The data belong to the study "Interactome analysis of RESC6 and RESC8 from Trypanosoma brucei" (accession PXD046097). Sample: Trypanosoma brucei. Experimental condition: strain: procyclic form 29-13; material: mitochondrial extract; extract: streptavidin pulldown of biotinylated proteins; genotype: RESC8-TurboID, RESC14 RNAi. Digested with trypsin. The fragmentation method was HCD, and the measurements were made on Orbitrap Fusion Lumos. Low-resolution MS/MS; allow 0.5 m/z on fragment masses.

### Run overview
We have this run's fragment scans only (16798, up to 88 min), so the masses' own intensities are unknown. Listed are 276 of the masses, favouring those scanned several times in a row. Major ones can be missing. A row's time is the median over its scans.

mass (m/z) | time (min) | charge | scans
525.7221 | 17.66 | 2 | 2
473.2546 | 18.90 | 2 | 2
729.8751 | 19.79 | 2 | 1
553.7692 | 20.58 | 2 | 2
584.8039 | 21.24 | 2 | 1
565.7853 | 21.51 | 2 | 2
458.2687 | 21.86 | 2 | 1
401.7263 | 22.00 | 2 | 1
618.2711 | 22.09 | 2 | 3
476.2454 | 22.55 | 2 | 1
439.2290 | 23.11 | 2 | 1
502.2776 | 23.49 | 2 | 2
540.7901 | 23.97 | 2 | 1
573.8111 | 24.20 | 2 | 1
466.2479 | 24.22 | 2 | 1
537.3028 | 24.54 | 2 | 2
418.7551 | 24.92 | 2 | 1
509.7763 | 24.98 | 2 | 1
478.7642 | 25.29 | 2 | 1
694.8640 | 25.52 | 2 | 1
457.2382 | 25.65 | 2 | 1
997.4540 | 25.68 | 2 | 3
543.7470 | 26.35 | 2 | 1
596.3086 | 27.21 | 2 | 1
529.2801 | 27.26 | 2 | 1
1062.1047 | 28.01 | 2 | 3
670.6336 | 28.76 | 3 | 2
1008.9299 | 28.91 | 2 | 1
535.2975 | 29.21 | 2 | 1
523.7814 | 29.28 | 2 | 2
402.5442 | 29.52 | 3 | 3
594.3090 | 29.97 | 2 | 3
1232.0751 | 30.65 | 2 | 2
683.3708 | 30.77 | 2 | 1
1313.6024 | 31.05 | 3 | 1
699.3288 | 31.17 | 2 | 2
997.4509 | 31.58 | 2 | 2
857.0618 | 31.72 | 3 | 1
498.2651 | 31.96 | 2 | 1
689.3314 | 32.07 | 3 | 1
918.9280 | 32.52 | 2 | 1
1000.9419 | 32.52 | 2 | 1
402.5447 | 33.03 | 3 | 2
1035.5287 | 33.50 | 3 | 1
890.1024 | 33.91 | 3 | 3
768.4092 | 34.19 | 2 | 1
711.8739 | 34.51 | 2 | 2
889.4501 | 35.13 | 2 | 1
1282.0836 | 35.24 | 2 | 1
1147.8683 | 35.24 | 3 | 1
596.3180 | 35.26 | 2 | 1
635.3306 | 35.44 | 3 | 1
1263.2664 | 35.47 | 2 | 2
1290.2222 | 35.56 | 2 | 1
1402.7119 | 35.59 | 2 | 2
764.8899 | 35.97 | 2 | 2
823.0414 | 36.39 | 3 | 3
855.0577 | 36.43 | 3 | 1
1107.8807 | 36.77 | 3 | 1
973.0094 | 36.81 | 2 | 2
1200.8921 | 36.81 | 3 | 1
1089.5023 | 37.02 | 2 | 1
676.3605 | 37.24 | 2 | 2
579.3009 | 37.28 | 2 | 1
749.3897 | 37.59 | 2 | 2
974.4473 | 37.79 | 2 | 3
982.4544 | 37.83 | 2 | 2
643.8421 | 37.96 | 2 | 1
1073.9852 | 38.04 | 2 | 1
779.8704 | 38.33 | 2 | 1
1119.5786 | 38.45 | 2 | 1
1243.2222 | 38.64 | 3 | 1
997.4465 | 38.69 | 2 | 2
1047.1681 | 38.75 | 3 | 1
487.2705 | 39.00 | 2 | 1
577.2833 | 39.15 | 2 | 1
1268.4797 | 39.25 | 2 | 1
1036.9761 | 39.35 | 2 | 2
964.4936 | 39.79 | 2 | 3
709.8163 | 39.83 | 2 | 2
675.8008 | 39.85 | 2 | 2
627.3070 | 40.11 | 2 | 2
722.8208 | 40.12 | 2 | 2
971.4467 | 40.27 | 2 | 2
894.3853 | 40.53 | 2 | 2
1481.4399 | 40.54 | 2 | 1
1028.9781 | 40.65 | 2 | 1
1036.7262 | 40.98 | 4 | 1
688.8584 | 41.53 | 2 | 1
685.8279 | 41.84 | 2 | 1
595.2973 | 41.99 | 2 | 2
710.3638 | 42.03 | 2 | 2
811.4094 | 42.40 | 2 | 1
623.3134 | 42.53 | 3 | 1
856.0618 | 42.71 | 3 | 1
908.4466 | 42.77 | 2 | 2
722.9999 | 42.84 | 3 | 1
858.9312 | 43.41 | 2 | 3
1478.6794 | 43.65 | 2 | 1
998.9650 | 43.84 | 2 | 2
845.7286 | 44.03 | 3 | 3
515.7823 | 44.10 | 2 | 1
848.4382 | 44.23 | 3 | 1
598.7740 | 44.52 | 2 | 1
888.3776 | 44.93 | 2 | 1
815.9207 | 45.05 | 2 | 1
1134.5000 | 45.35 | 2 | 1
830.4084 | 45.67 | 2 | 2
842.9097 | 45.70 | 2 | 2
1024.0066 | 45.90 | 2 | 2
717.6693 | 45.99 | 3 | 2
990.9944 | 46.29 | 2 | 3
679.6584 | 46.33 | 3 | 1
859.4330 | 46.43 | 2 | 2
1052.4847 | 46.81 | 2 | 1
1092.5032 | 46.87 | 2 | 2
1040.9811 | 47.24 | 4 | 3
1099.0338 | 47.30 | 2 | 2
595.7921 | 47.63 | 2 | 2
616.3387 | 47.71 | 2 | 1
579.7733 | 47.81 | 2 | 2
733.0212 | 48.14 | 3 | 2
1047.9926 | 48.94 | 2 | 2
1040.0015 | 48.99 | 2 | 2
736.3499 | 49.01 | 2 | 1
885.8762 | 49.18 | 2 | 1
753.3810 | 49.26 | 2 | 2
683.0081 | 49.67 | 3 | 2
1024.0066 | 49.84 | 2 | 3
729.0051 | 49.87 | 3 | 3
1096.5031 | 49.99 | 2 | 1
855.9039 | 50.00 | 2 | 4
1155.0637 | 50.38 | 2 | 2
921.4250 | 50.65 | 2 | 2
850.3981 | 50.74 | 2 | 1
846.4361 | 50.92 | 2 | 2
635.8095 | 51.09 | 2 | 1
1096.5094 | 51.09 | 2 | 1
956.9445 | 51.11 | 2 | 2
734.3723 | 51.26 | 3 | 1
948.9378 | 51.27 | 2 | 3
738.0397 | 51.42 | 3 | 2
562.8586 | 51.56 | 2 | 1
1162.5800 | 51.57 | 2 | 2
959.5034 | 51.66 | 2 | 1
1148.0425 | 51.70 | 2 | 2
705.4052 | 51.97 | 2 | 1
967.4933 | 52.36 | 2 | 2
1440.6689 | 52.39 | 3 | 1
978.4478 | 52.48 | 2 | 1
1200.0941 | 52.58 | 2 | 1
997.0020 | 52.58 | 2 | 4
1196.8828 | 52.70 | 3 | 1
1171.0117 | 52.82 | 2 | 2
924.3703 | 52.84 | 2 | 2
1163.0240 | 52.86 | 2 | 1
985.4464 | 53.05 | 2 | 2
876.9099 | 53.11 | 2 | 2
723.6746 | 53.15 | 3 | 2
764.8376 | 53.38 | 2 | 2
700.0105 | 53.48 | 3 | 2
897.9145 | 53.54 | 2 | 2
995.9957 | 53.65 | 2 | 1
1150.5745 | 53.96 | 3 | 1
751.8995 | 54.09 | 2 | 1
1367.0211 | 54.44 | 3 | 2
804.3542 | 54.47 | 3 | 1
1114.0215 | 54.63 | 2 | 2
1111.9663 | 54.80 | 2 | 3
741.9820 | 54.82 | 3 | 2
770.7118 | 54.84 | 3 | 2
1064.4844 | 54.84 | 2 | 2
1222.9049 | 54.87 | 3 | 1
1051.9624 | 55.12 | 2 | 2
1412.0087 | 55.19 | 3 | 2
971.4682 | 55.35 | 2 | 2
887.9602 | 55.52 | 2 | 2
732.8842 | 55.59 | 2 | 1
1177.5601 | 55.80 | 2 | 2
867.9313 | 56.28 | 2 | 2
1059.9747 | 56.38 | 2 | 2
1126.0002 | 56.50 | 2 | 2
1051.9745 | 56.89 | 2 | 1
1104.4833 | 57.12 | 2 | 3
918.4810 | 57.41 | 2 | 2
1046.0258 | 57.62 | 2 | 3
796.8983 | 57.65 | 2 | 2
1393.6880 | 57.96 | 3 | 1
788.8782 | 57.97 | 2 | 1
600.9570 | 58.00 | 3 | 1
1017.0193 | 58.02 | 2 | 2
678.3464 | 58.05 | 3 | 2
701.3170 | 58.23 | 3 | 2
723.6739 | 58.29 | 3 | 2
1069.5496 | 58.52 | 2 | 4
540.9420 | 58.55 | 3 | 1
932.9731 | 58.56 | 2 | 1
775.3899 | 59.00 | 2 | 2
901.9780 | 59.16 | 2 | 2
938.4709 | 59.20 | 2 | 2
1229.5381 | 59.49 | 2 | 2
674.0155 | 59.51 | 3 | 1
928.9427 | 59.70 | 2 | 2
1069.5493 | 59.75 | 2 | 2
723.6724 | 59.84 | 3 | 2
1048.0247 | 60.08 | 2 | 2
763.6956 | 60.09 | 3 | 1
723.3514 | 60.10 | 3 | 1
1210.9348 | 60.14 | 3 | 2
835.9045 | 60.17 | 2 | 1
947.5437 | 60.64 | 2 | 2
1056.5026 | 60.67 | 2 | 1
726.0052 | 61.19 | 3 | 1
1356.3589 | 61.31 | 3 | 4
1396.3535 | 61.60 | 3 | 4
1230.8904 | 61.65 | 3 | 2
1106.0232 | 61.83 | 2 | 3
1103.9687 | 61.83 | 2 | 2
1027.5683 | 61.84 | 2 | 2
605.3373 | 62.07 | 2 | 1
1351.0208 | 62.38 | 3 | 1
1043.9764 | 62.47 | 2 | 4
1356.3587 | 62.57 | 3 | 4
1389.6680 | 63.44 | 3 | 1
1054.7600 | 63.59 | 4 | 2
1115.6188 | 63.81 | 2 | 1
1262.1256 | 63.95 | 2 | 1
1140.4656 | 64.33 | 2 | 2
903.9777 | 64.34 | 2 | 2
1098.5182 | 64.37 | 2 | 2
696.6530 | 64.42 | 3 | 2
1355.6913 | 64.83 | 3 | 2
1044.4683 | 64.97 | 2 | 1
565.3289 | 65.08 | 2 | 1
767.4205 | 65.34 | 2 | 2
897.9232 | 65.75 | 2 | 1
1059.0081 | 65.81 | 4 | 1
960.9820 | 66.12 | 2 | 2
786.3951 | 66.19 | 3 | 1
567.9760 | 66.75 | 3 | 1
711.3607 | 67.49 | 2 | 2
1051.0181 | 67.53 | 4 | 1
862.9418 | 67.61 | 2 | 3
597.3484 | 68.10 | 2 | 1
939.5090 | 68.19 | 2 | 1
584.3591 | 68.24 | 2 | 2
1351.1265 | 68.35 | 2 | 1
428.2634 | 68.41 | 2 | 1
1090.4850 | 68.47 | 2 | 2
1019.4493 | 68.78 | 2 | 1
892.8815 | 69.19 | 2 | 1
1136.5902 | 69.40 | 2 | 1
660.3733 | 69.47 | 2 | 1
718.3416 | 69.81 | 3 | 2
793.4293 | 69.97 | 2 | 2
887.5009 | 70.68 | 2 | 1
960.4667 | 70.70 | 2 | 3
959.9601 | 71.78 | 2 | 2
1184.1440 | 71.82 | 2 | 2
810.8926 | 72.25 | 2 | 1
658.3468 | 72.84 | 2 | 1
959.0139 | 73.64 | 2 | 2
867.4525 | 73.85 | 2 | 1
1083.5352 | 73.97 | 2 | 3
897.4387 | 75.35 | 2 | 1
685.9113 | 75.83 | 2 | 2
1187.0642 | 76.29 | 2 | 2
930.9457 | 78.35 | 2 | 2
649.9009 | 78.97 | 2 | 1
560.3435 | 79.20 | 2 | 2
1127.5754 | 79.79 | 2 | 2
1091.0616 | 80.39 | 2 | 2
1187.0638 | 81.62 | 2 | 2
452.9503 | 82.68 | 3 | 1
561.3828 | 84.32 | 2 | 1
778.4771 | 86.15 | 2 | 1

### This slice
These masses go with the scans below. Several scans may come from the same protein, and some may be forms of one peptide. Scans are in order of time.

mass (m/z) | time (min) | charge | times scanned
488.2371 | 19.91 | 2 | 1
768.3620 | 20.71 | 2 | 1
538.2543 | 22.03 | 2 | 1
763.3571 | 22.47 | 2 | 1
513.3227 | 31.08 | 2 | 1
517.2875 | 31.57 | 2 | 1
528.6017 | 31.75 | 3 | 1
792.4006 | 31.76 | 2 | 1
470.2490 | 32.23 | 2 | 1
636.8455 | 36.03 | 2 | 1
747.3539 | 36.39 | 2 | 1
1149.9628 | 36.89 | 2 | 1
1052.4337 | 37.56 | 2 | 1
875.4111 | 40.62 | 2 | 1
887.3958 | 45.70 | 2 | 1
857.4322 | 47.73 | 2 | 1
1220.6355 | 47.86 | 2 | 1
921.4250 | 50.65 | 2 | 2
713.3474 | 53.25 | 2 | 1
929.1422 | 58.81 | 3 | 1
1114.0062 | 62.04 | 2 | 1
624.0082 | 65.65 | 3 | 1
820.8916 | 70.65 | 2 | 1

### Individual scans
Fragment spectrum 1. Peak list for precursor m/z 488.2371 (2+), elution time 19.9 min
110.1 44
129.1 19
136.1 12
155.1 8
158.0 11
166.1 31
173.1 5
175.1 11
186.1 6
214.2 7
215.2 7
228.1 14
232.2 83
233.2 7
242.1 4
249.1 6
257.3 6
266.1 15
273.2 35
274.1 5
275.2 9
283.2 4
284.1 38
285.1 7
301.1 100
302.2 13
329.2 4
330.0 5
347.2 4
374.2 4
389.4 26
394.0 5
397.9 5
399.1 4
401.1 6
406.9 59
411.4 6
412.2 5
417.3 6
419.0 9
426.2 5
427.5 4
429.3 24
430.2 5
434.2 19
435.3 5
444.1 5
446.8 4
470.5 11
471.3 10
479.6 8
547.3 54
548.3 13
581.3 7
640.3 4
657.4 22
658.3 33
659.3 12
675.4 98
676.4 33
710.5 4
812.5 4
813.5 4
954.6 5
Candidate sequences: {"YHQLSDGR": "99%"}
Source protein: NADH dehydrogenase [ubiquinone] 1 alpha subcomplex assembly factor 3 (Tb11.01.1500, Q383V4)
Fragment matches:
110.1  imm. H
158.0  y1-NH3+
175.1  y1+
214.2  y2-H2O+
232.2  y2+
273.2  a2+
283.2  b2-H2O+
301.1  b2+
347.2  y3+
406.9  y7++
429.3  b3+
430.2  b3+ 13C
434.2  y4+
435.3  y4+ 13C
547.3  y5+
548.3  y5+ 13C
657.4  y6-H2O+
658.3  y6-NH3+
659.3  y6-NH3+ 13C
675.4  y6+
676.4  y6+ 13C
812.5  y7+

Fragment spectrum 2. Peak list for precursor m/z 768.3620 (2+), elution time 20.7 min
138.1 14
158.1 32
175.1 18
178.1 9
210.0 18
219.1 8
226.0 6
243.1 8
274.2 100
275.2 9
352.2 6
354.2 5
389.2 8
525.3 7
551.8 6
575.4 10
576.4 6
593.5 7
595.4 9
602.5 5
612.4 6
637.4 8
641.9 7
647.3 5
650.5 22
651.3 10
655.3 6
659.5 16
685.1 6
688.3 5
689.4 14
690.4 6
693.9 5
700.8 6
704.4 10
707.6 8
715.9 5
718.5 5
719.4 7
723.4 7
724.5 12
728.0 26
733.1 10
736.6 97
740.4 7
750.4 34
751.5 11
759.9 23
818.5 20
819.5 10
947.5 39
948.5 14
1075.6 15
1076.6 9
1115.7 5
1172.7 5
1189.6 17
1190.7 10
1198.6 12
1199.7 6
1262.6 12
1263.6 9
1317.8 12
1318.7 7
Candidate sequences: {"AM(ox)QNKEENSVDVR": "99%"}
Source protein: PROP1-like PPR domain-containing protein (TB927.1.2990, Q4GYS4)
Fragment matches:
158.1  y1-NH3+
175.1  y1+
219.1  b2+
274.2  y2+
389.2  y3+
575.4  y5+
595.4  y10++
650.5  y11-H2O++
659.5  y11++
689.4  y6+
718.5  b6+
733.1  y12++
818.5  y7+
819.5  y7+ 13C
947.5  y8+
948.5  y8+ 13C
1075.6  y9+
1076.6  y9+ 13C
1172.7  y10-NH3+
1189.6  y10+
1190.7  y10+ 13C
1262.6  b11+
1263.6  b11+ 13C
1317.8  y11+
1318.7  y11+ 13C

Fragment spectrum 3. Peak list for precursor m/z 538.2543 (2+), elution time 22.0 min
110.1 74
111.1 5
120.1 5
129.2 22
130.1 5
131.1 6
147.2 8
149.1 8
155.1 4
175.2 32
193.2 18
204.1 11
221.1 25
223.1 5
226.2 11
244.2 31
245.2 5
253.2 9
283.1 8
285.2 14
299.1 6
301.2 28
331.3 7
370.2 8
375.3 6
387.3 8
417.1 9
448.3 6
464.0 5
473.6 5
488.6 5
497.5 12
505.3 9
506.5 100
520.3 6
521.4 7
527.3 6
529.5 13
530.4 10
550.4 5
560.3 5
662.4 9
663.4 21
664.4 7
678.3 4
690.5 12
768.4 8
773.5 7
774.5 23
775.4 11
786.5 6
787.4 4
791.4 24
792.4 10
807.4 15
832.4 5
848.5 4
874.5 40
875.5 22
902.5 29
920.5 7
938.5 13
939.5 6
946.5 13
Candidate sequences: {"HM(ox)QGTGFGPK": "99%"}
Source protein: NADH dehydrogenase [ubiquinone] 1 alpha subcomplex assembly factor 3 (Tb11.01.1500, Q383V4)
Fragment matches:
120.1  imm. F
129.2  y1-H2O+
147.2  y1+
226.2  y2-H2O+
244.2  y2+
253.2  y5++
283.1  y3-H2O+
285.2  b2+
301.2  y3+
387.3  y8-H2O++
448.3  y4+
505.3  y5+
529.5  precursor-H2O++
663.4  y7+
664.4  y7+ 13C
773.5  y8-H2O+
774.5  y8-NH3+
791.4  y8+
792.4  y8+ 13C
832.4  b8+
920.5  y9-H2O+
938.5  y9+
939.5  y9+ 13C

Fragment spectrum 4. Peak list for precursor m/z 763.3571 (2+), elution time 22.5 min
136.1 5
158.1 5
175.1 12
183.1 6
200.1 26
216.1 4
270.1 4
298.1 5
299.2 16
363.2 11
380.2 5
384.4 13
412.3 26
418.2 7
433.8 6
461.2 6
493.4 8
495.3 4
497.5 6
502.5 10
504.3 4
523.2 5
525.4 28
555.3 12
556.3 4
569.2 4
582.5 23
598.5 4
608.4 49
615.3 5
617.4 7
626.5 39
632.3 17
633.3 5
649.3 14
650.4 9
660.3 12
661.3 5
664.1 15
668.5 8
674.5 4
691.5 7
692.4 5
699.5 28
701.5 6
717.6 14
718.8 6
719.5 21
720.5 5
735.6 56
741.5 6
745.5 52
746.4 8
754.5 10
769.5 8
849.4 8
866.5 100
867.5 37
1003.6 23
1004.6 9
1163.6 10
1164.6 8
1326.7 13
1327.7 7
Candidate sequences: {"AQYC(cam)HPTLHNER": "99%"}
Source protein: Uncharacterized protein (Tb11.01.3490, Q383B8)
Fragment matches:
136.1  imm. Y
158.1  y1-NH3+
175.1  y1+
183.1  b2-NH3+
200.1  b2+
363.2  b3+
418.2  y3+
433.8  y7++
493.4  y8-H2O++
495.3  a4+
502.5  y8++
523.2  b4+
555.3  y4+
556.3  y4+ 13C
582.5  y9++
632.3  a5+
660.3  b5+
661.3  b5+ 13C
664.1  y10++
668.5  y5+
754.5  precursor-H2O++
769.5  y6+
849.4  y7-NH3+
866.5  y7+
867.5  y7+ 13C
1003.6  y8+
1004.6  y8+ 13C
1163.6  y9+
1164.6  y9+ 13C
1326.7  y10+
1327.7  y10+ 13C

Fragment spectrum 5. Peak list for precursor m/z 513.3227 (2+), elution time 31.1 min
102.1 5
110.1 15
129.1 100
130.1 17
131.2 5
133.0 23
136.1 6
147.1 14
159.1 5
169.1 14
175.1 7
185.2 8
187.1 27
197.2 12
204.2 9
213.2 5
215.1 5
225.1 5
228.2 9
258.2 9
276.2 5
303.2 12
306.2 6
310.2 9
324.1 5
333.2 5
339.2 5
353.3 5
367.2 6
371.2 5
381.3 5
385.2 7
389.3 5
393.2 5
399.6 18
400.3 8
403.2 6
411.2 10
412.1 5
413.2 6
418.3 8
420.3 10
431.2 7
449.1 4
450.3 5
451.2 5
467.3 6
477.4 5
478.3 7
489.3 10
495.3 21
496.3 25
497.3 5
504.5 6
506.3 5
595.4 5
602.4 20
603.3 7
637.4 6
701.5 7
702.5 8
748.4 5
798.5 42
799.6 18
Candidate sequences: {"VKPVLADVGK": "99%"}
Source protein: Uncharacterized protein (Tb07.13M20.300, Q57YB5)
Fragment matches:
129.1  y1-H2O+
147.1  y1+
187.1  y2-NH3+
204.2  y2+
228.2  b2+
303.2  y3+
418.3  y4+
489.3  y5+
602.4  y6+
603.3  y6+ 13C
701.5  y7+
798.5  y8+
799.6  y8+ 13C

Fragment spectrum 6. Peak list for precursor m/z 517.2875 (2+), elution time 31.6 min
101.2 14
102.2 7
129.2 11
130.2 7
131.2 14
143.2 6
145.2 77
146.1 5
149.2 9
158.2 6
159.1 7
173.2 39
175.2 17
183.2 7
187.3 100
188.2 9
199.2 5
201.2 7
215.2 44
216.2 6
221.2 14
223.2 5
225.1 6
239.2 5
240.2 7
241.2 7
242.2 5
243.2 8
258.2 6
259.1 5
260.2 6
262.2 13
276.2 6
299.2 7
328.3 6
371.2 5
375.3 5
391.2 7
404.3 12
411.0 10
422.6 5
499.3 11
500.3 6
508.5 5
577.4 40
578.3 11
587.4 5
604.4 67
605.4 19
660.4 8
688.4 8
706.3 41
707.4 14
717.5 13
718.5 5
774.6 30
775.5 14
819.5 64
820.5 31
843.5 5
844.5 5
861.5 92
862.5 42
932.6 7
Candidate sequences: {"TASGLSLQTR": "99%"}
Source protein: NADH dehydrogenase [ubiquinone] 1 alpha subcomplex assembly factor 3 (Tb11.01.1500, Q383V4)
Fragment matches:
145.2  a2+
158.2  y1-NH3+
173.2  b2+
175.2  y1+
243.2  b3-NH3+
258.2  y2-H2O+
260.2  b3+
276.2  y2+
299.2  b4-H2O+
404.3  y3+
499.3  b6-H2O+ or y4-H2O+
508.5  precursor-H2O++
587.4  y5-NH3+
604.4  y5+
605.4  y5+ 13C
717.5  y6+
718.5  y6+ 13C
774.6  y7+
775.5  y7+ 13C
843.5  y8-H2O+
844.5  y8-NH3+
861.5  y8+
862.5  y8+ 13C
932.6  y9+

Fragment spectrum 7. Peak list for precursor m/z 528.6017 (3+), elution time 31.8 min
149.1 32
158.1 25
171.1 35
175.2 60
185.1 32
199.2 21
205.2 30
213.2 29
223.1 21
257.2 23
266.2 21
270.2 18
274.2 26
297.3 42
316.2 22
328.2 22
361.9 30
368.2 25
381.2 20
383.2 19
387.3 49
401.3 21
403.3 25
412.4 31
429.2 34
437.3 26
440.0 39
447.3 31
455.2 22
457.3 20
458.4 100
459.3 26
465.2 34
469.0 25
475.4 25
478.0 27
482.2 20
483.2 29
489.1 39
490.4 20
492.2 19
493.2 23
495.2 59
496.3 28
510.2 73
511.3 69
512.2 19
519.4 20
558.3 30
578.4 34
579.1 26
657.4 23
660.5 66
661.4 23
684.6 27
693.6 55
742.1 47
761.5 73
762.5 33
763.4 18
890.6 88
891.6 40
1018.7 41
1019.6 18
Candidate sequences: {"TPDDHKETMAALVR": "99%"}
Source protein: PROP1-like PPR domain-containing protein (TB927.1.2990, Q4GYS4)
Fragment matches:
158.1  y1-NH3+
171.1  a2+
175.2  y1+
199.2  b2+
257.2  y2-NH3+
274.2  y2+
381.2  y7++
387.3  y3+
403.3  b7-H2O++
412.4  b7++
429.2  b4+
458.4  y4+
459.3  y4+ 13C
495.2  y13+++
510.2  y9++
519.4  b9-H2O++
578.4  y10++
660.5  y6+
661.4  y6+ 13C
693.6  y12++
742.1  y13++
761.5  y7+
762.5  y7+ 13C
890.6  y8+
891.6  y8+ 13C
1018.7  y9+
1019.6  y9+ 13C

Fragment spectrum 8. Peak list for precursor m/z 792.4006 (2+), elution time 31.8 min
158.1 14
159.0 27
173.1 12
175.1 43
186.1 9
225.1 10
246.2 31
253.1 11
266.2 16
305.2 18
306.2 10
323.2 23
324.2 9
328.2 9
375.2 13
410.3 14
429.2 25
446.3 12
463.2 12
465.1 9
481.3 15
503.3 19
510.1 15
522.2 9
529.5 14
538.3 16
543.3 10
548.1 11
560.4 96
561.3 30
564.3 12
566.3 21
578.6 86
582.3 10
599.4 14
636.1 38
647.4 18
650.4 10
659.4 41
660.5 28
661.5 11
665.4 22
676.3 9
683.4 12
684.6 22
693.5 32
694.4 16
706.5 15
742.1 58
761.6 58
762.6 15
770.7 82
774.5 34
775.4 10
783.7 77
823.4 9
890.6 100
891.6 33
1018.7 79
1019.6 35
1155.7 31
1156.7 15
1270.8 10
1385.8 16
The same neutral mass as scan 7, in a different charge state and at about the same time. Recurring here: that scan's y6+, y7+, y8+, y9+, y9++, y10++, y12++ and y13++.
Candidate sequences: {"TPDDHKETMAALVR": "99%"}
Source protein: PROP1-like PPR domain-containing protein (TB927.1.2990, Q4GYS4)
Fragment matches:
158.1  y1-NH3+
175.1  y1+
429.2  b4+
510.1  y9++
529.5  y5+
538.3  a5+
566.3  b5+
578.6  y10++
599.4  b11++
636.1  y11++
660.5  y6+
661.5  y6+ 13C
676.3  b6-H2O+
693.5  y12++
694.4  b6+
742.1  y13++
761.6  y7+
762.6  y7+ 13C
783.7  precursor-H2O++
823.4  b7+
890.6  y8+
891.6  y8+ 13C
1018.7  y9+
1019.6  y9+ 13C
1155.7  y10+
1156.7  y10+ 13C
1270.8  y11+
1385.8  y12+

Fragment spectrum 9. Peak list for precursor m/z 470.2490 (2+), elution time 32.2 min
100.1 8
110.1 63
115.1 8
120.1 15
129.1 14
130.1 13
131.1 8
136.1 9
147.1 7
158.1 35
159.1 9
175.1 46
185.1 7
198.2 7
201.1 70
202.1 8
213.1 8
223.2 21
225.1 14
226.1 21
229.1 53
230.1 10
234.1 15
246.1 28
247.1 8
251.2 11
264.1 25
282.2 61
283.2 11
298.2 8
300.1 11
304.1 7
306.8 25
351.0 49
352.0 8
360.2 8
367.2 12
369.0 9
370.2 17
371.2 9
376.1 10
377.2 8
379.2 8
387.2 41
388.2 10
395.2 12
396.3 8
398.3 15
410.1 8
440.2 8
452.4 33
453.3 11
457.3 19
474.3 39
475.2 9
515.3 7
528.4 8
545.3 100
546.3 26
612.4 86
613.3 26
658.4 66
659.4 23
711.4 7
Candidate sequences: {"DLVPQPDR": "99%"}
Source protein: PROP1-like PPR domain-containing protein (TB927.1.2990, Q4GYS4)
Fragment matches:
175.1  y1+
201.1  a2+
229.1  b2+
300.1  a3+
306.8  y5++
370.2  y3-NH3+
387.2  y3+
388.2  y3+ 13C
515.3  y4+
612.4  y5+
613.3  y5+ 13C
711.4  y6+

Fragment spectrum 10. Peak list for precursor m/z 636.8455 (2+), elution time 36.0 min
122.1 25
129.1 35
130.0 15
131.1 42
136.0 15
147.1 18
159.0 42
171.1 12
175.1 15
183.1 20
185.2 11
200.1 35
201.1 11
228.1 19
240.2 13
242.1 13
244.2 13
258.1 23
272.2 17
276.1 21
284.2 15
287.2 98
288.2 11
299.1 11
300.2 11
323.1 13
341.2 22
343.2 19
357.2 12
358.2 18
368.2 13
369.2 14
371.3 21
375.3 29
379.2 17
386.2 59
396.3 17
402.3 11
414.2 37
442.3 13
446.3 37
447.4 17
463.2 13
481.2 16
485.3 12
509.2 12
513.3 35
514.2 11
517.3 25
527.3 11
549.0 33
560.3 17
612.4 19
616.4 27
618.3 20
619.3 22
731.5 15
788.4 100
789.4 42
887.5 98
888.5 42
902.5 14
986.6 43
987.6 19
Candidate sequences: {"SAQVVGDVAAVEK": "99%"}
Source protein: PROP1-like PPR domain-containing protein (TB927.1.2990, Q4GYS4)
Fragment matches:
129.1  y1-H2O+
131.1  a2+
147.1  y1+
159.0  b2+
276.1  y2+
287.2  b3+
357.2  y3-H2O+ or y7-H2O++
358.2  a4+ or y3-NH3+
368.2  b4-H2O+
369.2  b4-NH3+
375.3  y3+
386.2  b4+
446.3  y4+
485.3  b5+
517.3  y5+
616.4  y6+
731.5  y7+
788.4  y8+
789.4  y8+ 13C
887.5  y9+
888.5  y9+ 13C
986.6  y10+
987.6  y10+ 13C

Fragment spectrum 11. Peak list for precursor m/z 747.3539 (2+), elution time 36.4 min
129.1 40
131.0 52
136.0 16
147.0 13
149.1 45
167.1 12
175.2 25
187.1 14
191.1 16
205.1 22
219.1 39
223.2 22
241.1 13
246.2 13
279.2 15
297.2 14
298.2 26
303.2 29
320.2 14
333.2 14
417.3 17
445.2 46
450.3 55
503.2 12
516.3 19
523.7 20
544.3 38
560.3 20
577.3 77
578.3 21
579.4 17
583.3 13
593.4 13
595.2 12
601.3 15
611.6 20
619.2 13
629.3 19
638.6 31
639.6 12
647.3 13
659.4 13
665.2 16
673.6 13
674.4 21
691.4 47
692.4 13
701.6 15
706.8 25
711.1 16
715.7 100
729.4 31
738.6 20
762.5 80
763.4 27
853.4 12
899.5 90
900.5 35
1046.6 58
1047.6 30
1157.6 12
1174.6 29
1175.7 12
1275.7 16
Candidate sequences: {"M(ox)ATQFHANPFSAR": "99%"}
Source protein: NADH dehydrogenase [ubiquinone] 1 alpha subcomplex assembly factor 3 (Tb11.01.1500, Q383V4)
Fragment matches:
175.2  y1+
191.1  a2+
219.1  b2+
246.2  y2+
320.2  b3+
333.2  y3+
450.3  y8++
523.7  y9++
577.3  y5+
595.2  b5+
638.6  y11++
691.4  y6+
692.4  y6+ 13C
738.6  precursor-H2O++
762.5  y7+
763.4  y7+ 13C
899.5  y8+
900.5  y8+ 13C
1046.6  y9+
1047.6  y9+ 13C
1157.6  y10-NH3+
1174.6  y10+
1175.7  y10+ 13C
1275.7  y11+

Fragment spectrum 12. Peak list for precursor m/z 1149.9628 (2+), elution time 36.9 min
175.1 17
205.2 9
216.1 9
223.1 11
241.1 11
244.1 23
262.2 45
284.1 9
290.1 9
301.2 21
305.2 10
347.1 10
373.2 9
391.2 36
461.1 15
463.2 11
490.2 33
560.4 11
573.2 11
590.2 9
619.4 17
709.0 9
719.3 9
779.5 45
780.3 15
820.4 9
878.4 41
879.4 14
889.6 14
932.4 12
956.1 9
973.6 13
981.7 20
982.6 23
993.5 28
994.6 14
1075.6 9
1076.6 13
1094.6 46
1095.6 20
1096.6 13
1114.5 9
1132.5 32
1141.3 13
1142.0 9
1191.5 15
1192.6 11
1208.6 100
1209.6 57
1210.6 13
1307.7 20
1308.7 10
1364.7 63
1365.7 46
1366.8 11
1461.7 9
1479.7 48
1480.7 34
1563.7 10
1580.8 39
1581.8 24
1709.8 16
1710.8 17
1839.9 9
Candidate sequences: {"NEGC(cam)EETDGVNTDVC(cam)EVESR": "99%"}
Source protein: Uncharacterized protein (Tb07.8P12.850, Q57TZ8)
Fragment matches:
175.1  y1+
216.1  a2+
244.1  b2+
262.2  y2+
284.1  b3-NH3+
301.2  b3+
373.2  y3-H2O+
391.2  y3+
461.1  b4+
490.2  y4+
573.2  b5-NH3+
590.2  b5+
619.4  y5+
719.3  b6+
779.5  y6+
780.3  y6+ 13C
820.4  b7+
878.4  y7+
879.4  y7+ 13C
993.5  y8+
994.6  y8+ 13C
1076.6  y9-H2O+
1094.6  y9+
1095.6  y9+ 13C
1141.3  precursor-H2O++
1191.5  y10-NH3+
1192.6  y10-NH3+ 13C
1208.6  y10+
1209.6  y10+ 13C
1307.7  y11+
1308.7  y11+ 13C
1364.7  y12+
1365.7  y12+ 13C
1461.7  y13-H2O+
1479.7  y13+
1480.7  y13+ 13C
1563.7  y14-NH3+
1580.8  y14+
1581.8  y14+ 13C
1709.8  y15+
1710.8  y15+ 13C

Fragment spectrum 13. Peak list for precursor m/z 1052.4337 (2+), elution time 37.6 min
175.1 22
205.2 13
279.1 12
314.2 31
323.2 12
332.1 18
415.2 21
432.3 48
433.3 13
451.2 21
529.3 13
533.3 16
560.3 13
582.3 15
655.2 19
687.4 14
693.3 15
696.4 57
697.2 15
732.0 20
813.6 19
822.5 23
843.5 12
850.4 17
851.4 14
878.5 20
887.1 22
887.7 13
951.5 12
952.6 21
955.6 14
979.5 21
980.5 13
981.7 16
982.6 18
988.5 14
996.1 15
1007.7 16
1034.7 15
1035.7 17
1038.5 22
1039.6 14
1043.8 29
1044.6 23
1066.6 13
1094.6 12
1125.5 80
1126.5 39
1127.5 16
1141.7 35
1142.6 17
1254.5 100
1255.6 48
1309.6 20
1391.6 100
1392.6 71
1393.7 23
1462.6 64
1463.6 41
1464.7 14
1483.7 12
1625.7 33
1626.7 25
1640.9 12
Candidate sequences: {"LSMFYAHESC(cam)GQC(cam)TPC(cam)R": "99%"}
Source protein: NADH dehydrogenase [ubiquinone] flavoprotein 1, mitochondrial (Tb05.29K2.470, Q57VW8)
Fragment matches:
175.1  y1+
314.2  b3-H2O+
332.1  b3+
415.2  y3-NH3+
432.3  y3+
433.3  y3+ 13C
533.3  y4+
693.3  y5+
696.4  y11++
732.0  y12++
813.6  y13++
822.5  a7+
850.4  b7+
878.5  y7+
887.1  y14++
951.5  a8+
952.6  y15++
979.5  b8+
980.5  b8+ 13C
996.1  y16++
1038.5  y8+
1039.6  y8+ 13C
1043.8  precursor-H2O++
1066.6  b9+
1125.5  y9+
1126.5  y9+ 13C
1254.5  y10+
1255.6  y10+ 13C
1391.6  y11+
1392.6  y11+ 13C
1462.6  y12+
1463.6  y12+ 13C
1625.7  y13+
1626.7  y13+ 13C

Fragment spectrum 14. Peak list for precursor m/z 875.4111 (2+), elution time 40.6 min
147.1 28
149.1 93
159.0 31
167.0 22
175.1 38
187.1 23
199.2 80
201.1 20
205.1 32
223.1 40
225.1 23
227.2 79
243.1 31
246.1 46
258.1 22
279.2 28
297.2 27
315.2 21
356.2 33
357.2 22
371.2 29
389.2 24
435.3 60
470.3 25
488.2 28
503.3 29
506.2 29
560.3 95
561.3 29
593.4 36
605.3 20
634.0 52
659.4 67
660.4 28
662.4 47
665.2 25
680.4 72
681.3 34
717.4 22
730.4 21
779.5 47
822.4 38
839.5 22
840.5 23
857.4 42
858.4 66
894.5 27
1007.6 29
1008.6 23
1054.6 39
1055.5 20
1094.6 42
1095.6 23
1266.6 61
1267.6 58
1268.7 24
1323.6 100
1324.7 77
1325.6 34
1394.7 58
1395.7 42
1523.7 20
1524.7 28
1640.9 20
Candidate sequences: {"LLEAGPDC(cam)DVSSAPYR": "99%"}
Source protein: Uncharacterized protein (Tb11.47.0009, Q387B2)
Fragment matches:
175.1  y1+
199.2  a2+
227.2  b2+
356.2  b3+
435.3  y3+
488.2  y4-H2O+
506.2  y4+
593.4  y5+
634.0  y11++
662.4  y12++
680.4  y6+
681.3  y6+ 13C
779.5  y7+
894.5  y8+
1054.6  y9+
1055.5  y9+ 13C
1266.6  y11+
1267.6  y11+ 13C
1323.6  y12+
1324.7  y12+ 13C
1394.7  y13+
1395.7  y13+ 13C
1523.7  y14+

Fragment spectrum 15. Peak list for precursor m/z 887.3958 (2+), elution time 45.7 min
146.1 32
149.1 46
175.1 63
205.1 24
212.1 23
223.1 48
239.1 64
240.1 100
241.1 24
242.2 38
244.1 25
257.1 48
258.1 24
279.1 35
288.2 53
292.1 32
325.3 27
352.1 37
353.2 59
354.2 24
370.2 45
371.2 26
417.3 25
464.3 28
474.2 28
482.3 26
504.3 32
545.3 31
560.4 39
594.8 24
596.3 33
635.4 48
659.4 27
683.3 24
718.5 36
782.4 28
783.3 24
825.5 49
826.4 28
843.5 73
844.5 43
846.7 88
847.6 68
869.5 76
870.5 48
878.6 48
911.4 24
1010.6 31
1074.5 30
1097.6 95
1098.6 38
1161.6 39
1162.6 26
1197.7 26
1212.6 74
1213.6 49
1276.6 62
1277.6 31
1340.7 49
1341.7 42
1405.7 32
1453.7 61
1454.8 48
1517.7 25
Candidate sequences: {"QQLQDSYEM(ox)MSELR": "95%"}
Source protein: Uncharacterized protein (25N14.160, Q586K1)
Fragment matches:
175.1  y1+
239.1  b2-H2O+
240.1  b2-NH3+
257.1  b2+
288.2  y2+
352.1  b3-H2O+
353.2  b3-NH3+
370.2  b3+
417.3  y3+
504.3  y4+
596.3  b5-NH3+
635.4  y5+
683.3  b6-NH3+
782.4  y6+
878.6  precursor-H2O++
911.4  y7+
1074.5  y8+
1161.6  y9+
1162.6  y9+ 13C
1276.6  y10+
1277.6  y10+ 13C
1517.7  y12+

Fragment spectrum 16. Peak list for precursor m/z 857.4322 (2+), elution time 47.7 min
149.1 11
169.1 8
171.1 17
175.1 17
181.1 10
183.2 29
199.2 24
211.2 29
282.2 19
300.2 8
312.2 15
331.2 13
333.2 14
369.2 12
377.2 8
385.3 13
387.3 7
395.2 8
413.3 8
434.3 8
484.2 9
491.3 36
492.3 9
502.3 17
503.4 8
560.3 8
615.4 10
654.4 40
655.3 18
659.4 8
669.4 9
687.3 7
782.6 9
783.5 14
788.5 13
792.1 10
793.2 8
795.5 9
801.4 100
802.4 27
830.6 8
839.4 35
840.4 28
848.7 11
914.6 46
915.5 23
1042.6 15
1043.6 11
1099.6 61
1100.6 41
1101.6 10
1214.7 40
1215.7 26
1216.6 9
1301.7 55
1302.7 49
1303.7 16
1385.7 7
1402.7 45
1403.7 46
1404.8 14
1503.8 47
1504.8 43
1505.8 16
Candidate sequences: {"LPTTSDGQLFYGTGTR": "99%"}
Source protein: NADH dehydrogenase [ubiquinone] 1 alpha subcomplex assembly factor 3 (Tb11.01.1500, Q383V4)
Fragment matches:
175.1  y1+
183.2  a2+
211.2  b2+
312.2  b3+
333.2  y3+
385.3  a4+
395.2  b4-H2O+
413.3  b4+
434.3  y4+
491.3  y5+
492.3  y5+ 13C
615.4  b6+
654.4  y6+
655.3  y6+ 13C
783.5  y7-H2O+ or b8-NH3+
792.1  y15-H2O++
801.4  y7+
802.4  y7+ 13C
848.7  precursor-H2O++
914.6  y8+
915.5  y8+ 13C
1042.6  y9+
1099.6  y10+
1100.6  y10+ 13C
1214.7  y11+
1215.7  y11+ 13C
1301.7  y12+
1302.7  y12+ 13C
1385.7  y13-NH3+
1402.7  y13+
1403.7  y13+ 13C
1503.8  y14+
1504.8  y14+ 13C

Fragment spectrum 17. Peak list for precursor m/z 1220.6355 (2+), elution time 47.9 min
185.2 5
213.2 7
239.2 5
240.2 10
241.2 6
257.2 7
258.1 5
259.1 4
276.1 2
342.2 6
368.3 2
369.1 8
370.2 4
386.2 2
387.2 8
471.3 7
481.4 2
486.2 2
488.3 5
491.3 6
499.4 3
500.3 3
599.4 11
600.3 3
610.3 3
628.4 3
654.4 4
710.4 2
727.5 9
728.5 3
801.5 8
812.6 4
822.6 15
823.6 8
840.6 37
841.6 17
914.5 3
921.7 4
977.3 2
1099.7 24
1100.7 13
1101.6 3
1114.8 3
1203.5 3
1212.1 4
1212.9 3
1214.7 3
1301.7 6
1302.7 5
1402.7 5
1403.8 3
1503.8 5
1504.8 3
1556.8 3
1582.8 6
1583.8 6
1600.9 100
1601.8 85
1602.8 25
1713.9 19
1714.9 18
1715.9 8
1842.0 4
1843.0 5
Against scan 16, the neutral mass is about 726.41 Da heavier. Shared peaks include that scan's y6+, y7+, y8+, y10+, y11+, y12+, y13+ and y14+.
Candidate sequences: {"LVEEQKLPTTSDGQLFYGTGTR": "90%"}
Source protein: NADH dehydrogenase [ubiquinone] 1 alpha subcomplex assembly factor 3 (Tb11.01.1500, Q383V4)
Fragment matches:
185.2  a2+
213.2  b2+
276.1  y2+
342.2  b3+
471.3  b4+
491.3  y5+
599.4  b5+
600.3  b5+ 13C
654.4  y6+
710.4  b6-NH3+
727.5  b6+
728.5  b6+ 13C
801.5  y7+
812.6  a7+
822.6  b7-H2O+
840.6  b7+
841.6  b7+ 13C
914.5  y8+
921.7  y17++
1099.7  y10+
1100.7  y10+ 13C
1114.8  y20++
1214.7  y11+
1301.7  y12+
1302.7  y12+ 13C
1402.7  y13+
1403.8  y13+ 13C
1503.8  y14+
1504.8  y14+ 13C
1582.8  y15-H2O+
1600.9  y15+
1601.8  y15+ 13C
1713.9  y16+
1714.9  y16+ 13C
1842.0  y17+
1843.0  y17+ 13C

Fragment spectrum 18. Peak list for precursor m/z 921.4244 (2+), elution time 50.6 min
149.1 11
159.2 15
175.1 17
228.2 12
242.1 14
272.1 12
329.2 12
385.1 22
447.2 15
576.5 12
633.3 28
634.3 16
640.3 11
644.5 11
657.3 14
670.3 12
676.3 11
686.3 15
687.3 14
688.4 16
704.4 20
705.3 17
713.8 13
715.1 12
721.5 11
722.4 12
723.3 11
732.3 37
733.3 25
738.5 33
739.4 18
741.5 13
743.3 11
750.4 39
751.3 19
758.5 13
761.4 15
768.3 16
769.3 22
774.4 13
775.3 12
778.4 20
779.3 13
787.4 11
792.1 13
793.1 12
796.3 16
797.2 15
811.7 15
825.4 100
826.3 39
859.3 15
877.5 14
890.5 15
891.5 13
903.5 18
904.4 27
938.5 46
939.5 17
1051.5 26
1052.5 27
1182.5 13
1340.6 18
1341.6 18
Candidate sequences: no confident match

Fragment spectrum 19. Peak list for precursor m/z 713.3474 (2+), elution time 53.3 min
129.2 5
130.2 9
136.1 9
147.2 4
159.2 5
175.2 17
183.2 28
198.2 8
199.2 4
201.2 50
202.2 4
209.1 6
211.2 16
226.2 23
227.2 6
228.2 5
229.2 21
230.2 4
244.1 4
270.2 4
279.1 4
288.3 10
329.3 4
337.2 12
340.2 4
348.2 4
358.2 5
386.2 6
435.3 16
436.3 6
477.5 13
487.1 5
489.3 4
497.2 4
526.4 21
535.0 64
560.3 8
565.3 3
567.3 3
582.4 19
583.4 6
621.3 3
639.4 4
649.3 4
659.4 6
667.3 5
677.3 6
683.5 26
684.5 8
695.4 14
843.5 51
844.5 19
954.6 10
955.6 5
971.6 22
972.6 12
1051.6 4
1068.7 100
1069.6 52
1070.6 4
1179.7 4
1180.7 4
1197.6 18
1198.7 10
Candidate sequences: {"EVEPQC(cam)TFFLR": "99%"}
Source protein: Uncharacterized protein (25N14.160, Q586K1)
Fragment matches:
175.2  y1+
201.2  a2+
211.2  b2-H2O+
229.2  b2+
270.2  y2-H2O+
288.3  y2+
340.2  b3-H2O+
358.2  b3+
435.3  y3+
436.3  y3+ 13C
477.5  y7-H2O++
535.0  y8++
582.4  y4+
583.4  b5+
683.5  y5+
684.5  y5+ 13C
843.5  y6+
954.6  y7-NH3+
955.6  y7-NH3+ 13C
971.6  y7+
972.6  y7+ 13C
1051.6  y8-NH3+
1068.7  y8+
1069.6  y8+ 13C
1179.7  y9-H2O+
1197.6  y9+
1198.7  y9+ 13C

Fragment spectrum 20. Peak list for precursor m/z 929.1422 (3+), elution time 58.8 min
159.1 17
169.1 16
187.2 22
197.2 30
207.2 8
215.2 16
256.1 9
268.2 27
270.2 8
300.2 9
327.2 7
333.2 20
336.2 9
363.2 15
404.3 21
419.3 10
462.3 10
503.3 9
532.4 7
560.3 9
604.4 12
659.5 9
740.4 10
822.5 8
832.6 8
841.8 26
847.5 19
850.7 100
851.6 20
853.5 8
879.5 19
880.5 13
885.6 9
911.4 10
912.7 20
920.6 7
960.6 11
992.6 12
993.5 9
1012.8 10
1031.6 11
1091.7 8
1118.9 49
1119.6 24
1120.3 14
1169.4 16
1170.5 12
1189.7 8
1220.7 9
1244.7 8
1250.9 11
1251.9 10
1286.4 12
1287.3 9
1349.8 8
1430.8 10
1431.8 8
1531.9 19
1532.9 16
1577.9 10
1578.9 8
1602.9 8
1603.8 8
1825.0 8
Candidate sequences: {"ITAYTPDSIFVNDKEVIGSC(cam)IVTDK": "99%"}
Source protein: NADH dehydrogenase [ubiquinone] 1 alpha subcomplex assembly factor 3 (Tb11.01.1500, Q383V4)
Fragment matches:
187.2  a2+
197.2  b2-H2O+
215.2  b2+
268.2  b3-H2O+
363.2  y3+
462.3  y4+
532.4  b5-H2O+
822.5  y7+
832.6  b8-NH3+
879.5  y8+
880.5  y8+ 13C
912.7  y16++
992.6  y9+
993.5  y9+ 13C
1012.8  y18++
1091.7  y10+
1118.9  y20++
1169.4  y21++
1220.7  y11+
1250.9  y22++
1286.4  y23++
1577.9  y14+
1578.9  y14+ 13C

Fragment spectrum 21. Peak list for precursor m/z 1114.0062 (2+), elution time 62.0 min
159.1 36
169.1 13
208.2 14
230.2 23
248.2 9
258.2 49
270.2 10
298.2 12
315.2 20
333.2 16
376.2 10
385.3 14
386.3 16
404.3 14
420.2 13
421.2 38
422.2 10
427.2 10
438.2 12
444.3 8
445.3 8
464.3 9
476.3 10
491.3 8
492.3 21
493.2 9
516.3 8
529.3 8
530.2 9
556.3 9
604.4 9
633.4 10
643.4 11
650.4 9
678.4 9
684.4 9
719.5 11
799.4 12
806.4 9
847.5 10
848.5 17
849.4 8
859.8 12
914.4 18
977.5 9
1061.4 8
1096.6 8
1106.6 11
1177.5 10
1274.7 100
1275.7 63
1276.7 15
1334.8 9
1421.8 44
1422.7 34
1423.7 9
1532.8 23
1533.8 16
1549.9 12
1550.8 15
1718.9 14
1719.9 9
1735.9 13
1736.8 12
Candidate sequences: {"WAYAWQFPAEEEQDDITK": "99%"}
Source protein: PROP1-like PPR domain-containing protein (TB927.1.2990, Q4GYS4)
Fragment matches:
230.2  a2+
248.2  y2+
258.2  b2+
421.2  b3+
422.2  b3+ 13C
464.3  a4+
476.3  y4+
492.3  b4+
493.2  b4+ 13C
650.4  a5+
678.4  b5+
719.5  y6+
806.4  b6+
848.5  y7+
849.4  y7+ 13C
977.5  y8+
1106.6  y9+
1177.5  y10+
1274.7  y11+
1275.7  y11+ 13C
1421.8  y12+
1422.7  y12+ 13C
1532.8  y13-NH3+
1533.8  y13-NH3+ 13C
1549.9  y13+
1718.9  y14-NH3+
1719.9  y14-NH3+ 13C
1735.9  y14+
1736.8  y14+ 13C

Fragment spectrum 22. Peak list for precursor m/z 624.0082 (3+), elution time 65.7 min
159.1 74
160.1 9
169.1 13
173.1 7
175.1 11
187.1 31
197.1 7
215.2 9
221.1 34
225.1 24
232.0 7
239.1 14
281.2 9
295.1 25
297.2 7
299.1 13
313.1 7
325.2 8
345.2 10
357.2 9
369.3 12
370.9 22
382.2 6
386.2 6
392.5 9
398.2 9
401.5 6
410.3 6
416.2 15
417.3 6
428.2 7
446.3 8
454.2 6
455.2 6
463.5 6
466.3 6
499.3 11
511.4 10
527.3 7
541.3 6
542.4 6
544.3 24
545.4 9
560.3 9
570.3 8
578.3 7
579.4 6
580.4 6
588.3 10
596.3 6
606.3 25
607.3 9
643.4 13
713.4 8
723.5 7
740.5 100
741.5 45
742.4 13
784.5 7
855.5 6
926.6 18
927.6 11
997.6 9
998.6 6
Candidate sequences: {"TIC(cam)ALATAAAWPVQGLAR": "99%"}
Source protein: NADH dehydrogenase [ubiquinone] flavoprotein 1, mitochondrial (Tb05.29K2.470, Q57VW8)
Fragment matches:
159.1  imm. W
175.1  y1+
187.1  a2+
197.1  b2-H2O+
215.2  b2+
370.9  y7++
398.2  y4-H2O+
416.2  y4+
417.3  y4+ 13C
446.3  b4+
499.3  y9++
527.3  y5-NH3+
541.3  b5-H2O+
544.3  y5+
545.4  y5+ 13C
570.3  y11++
643.4  y6+
723.5  y7-NH3+
740.5  y7+
741.5  y7+ 13C
784.5  b8-H2O+
855.5  b9-H2O+
926.6  y8+
927.6  y8+ 13C
997.6  y9+
998.6  y9+ 13C

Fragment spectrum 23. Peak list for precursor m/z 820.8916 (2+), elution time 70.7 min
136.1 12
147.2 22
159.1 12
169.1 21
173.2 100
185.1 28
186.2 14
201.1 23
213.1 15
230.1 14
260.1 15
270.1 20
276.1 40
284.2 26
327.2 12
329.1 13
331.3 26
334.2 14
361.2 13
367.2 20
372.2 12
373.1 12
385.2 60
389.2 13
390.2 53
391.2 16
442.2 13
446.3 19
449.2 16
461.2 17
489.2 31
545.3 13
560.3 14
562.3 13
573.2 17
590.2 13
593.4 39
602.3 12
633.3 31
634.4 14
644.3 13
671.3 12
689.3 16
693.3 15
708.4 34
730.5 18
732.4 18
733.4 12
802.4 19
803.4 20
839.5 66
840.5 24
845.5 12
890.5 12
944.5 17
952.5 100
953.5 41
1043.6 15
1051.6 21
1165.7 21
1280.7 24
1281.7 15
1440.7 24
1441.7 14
Candidate sequences: {"SIC(cam)DNVLMDFDALK": "99%"}
Source protein: NADH dehydrogenase [ubiquinone] flavoprotein 1, mitochondrial (Tb05.29K2.470, Q57VW8)
Fragment matches:
147.2  y1+
173.2  a2+
201.1  b2+
260.1  y2+
331.3  y3+
361.2  b3+
446.3  y4+
562.3  a5+
573.2  b5-NH3+
590.2  b5+
593.4  y5+
671.3  b6-H2O+
689.3  b6+
708.4  y6+
802.4  b7+
839.5  y7+
840.5  y7+ 13C
952.5  y8+
953.5  y8+ 13C
1051.6  y9+
1165.7  y10+
1280.7  y11+
1281.7  y11+ 13C
1440.7  y12+
1441.7  y12+ 13C

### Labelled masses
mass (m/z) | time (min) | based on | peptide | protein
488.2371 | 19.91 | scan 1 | YHQLSDGR | NADH dehydrogenase [ubiquinone] 1 alpha subcomplex assembly factor 3 (Q383V4)
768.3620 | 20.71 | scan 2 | AM(ox)QNKEENSVDVR | PROP1-like PPR domain-containing protein (Q4GYS4)
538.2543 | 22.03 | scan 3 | HM(ox)QGTGFGPK | NADH dehydrogenase [ubiquinone] 1 alpha subcomplex assembly factor 3 (Q383V4)
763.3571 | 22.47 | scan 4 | AQYC(cam)HPTLHNER | Uncharacterized protein (Q383B8)
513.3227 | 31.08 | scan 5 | VKPVLADVGK | Tb07.13M20.300
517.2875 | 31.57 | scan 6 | TASGLSLQTR | NADH dehydrogenase [ubiquinone] 1 alpha subcomplex assembly factor 3 (Q383V4)
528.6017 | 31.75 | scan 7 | TPDDHKETMAALVR | PROP1-like PPR domain-containing protein (Q4GYS4)
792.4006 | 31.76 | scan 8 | TPDDHKETMAALVR | PROP1-like PPR domain-containing protein (Q4GYS4)
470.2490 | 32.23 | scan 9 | DLVPQPDR | PROP1-like PPR domain-containing protein (Q4GYS4)
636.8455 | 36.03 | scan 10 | SAQVVGDVAAVEK | PROP1-like PPR domain-containing protein (Q4GYS4)
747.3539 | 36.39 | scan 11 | M(ox)ATQFHANPFSAR | NADH dehydrogenase [ubiquinone] 1 alpha subcomplex assembly factor 3 (Q383V4)
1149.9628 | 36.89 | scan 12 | NEGC(cam)EETDGVNTDVC(cam)EVESR | Tb07.8P12.850
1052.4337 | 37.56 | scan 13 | LSMFYAHESC(cam)GQC(cam)TPC(cam)R | Tb05.29K2.470
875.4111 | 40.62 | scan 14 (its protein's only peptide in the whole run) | LLEAGPDC(cam)DVSSAPYR | Uncharacterized protein (Q387B2) (rests on one peptide)
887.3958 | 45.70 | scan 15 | QQLQDSYEM(ox)MSELR | 25N14.160
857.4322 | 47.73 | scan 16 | LPTTSDGQLFYGTGTR | NADH dehydrogenase [ubiquinone] 1 alpha subcomplex assembly factor 3 (Q383V4)
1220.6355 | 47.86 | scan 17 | LVEEQKLPTTSDGQLFYGTGTR | NADH dehydrogenase [ubiquinone] 1 alpha subcomplex assembly factor 3 (Q383V4)
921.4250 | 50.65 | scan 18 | unlabelled | -
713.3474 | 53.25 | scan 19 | EVEPQC(cam)TFFLR | 25N14.160
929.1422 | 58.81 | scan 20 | ITAYTPDSIFVNDKEVIGSC(cam)IVTDK | NADH dehydrogenase [ubiquinone] 1 alpha subcomplex assembly factor 3 (Q383V4)
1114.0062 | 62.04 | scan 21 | WAYAWQFPAEEEQDDITK | PROP1-like PPR domain-containing protein (Q4GYS4)
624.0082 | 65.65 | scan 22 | TIC(cam)ALATAAAWPVQGLAR | Tb05.29K2.470
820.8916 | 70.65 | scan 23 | SIC(cam)DNVLMDFDALK | Tb05.29K2.470

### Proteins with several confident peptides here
- Scans 1, 3, 6, 11, 16, 17 and 20: 7 peptides of NADH dehydrogenase [ubiquinone] 1 alpha subcomplex assembly factor 3 (Tb11.01.1500, Q383V4). These scans cover residues 94-115, 217-226, 238-250, 262-286 and 423-440 of its 629 residues.
- Scans 2, 7, 8, 9, 10 and 21: 5 peptides of PROP1-like PPR domain-containing protein (TB927.1.2990, Q4GYS4). These scans cover residues 66-83, 399-411, 735-742, 912-924 and 962-975 of its 1024 residues.
- Scans 13, 22 and 23: 3 peptides of NADH dehydrogenase [ubiquinone] flavoprotein 1, mitochondrial (Tb05.29K2.470, Q57VW8). These scans cover residues 331-344, 371-387 and 424-441 of its 496 residues.
- Scans 15 and 19: 2 peptides of Uncharacterized protein (25N14.160, Q586K1). These scans cover residues 297-310 and 647-657 of its 1039 residues.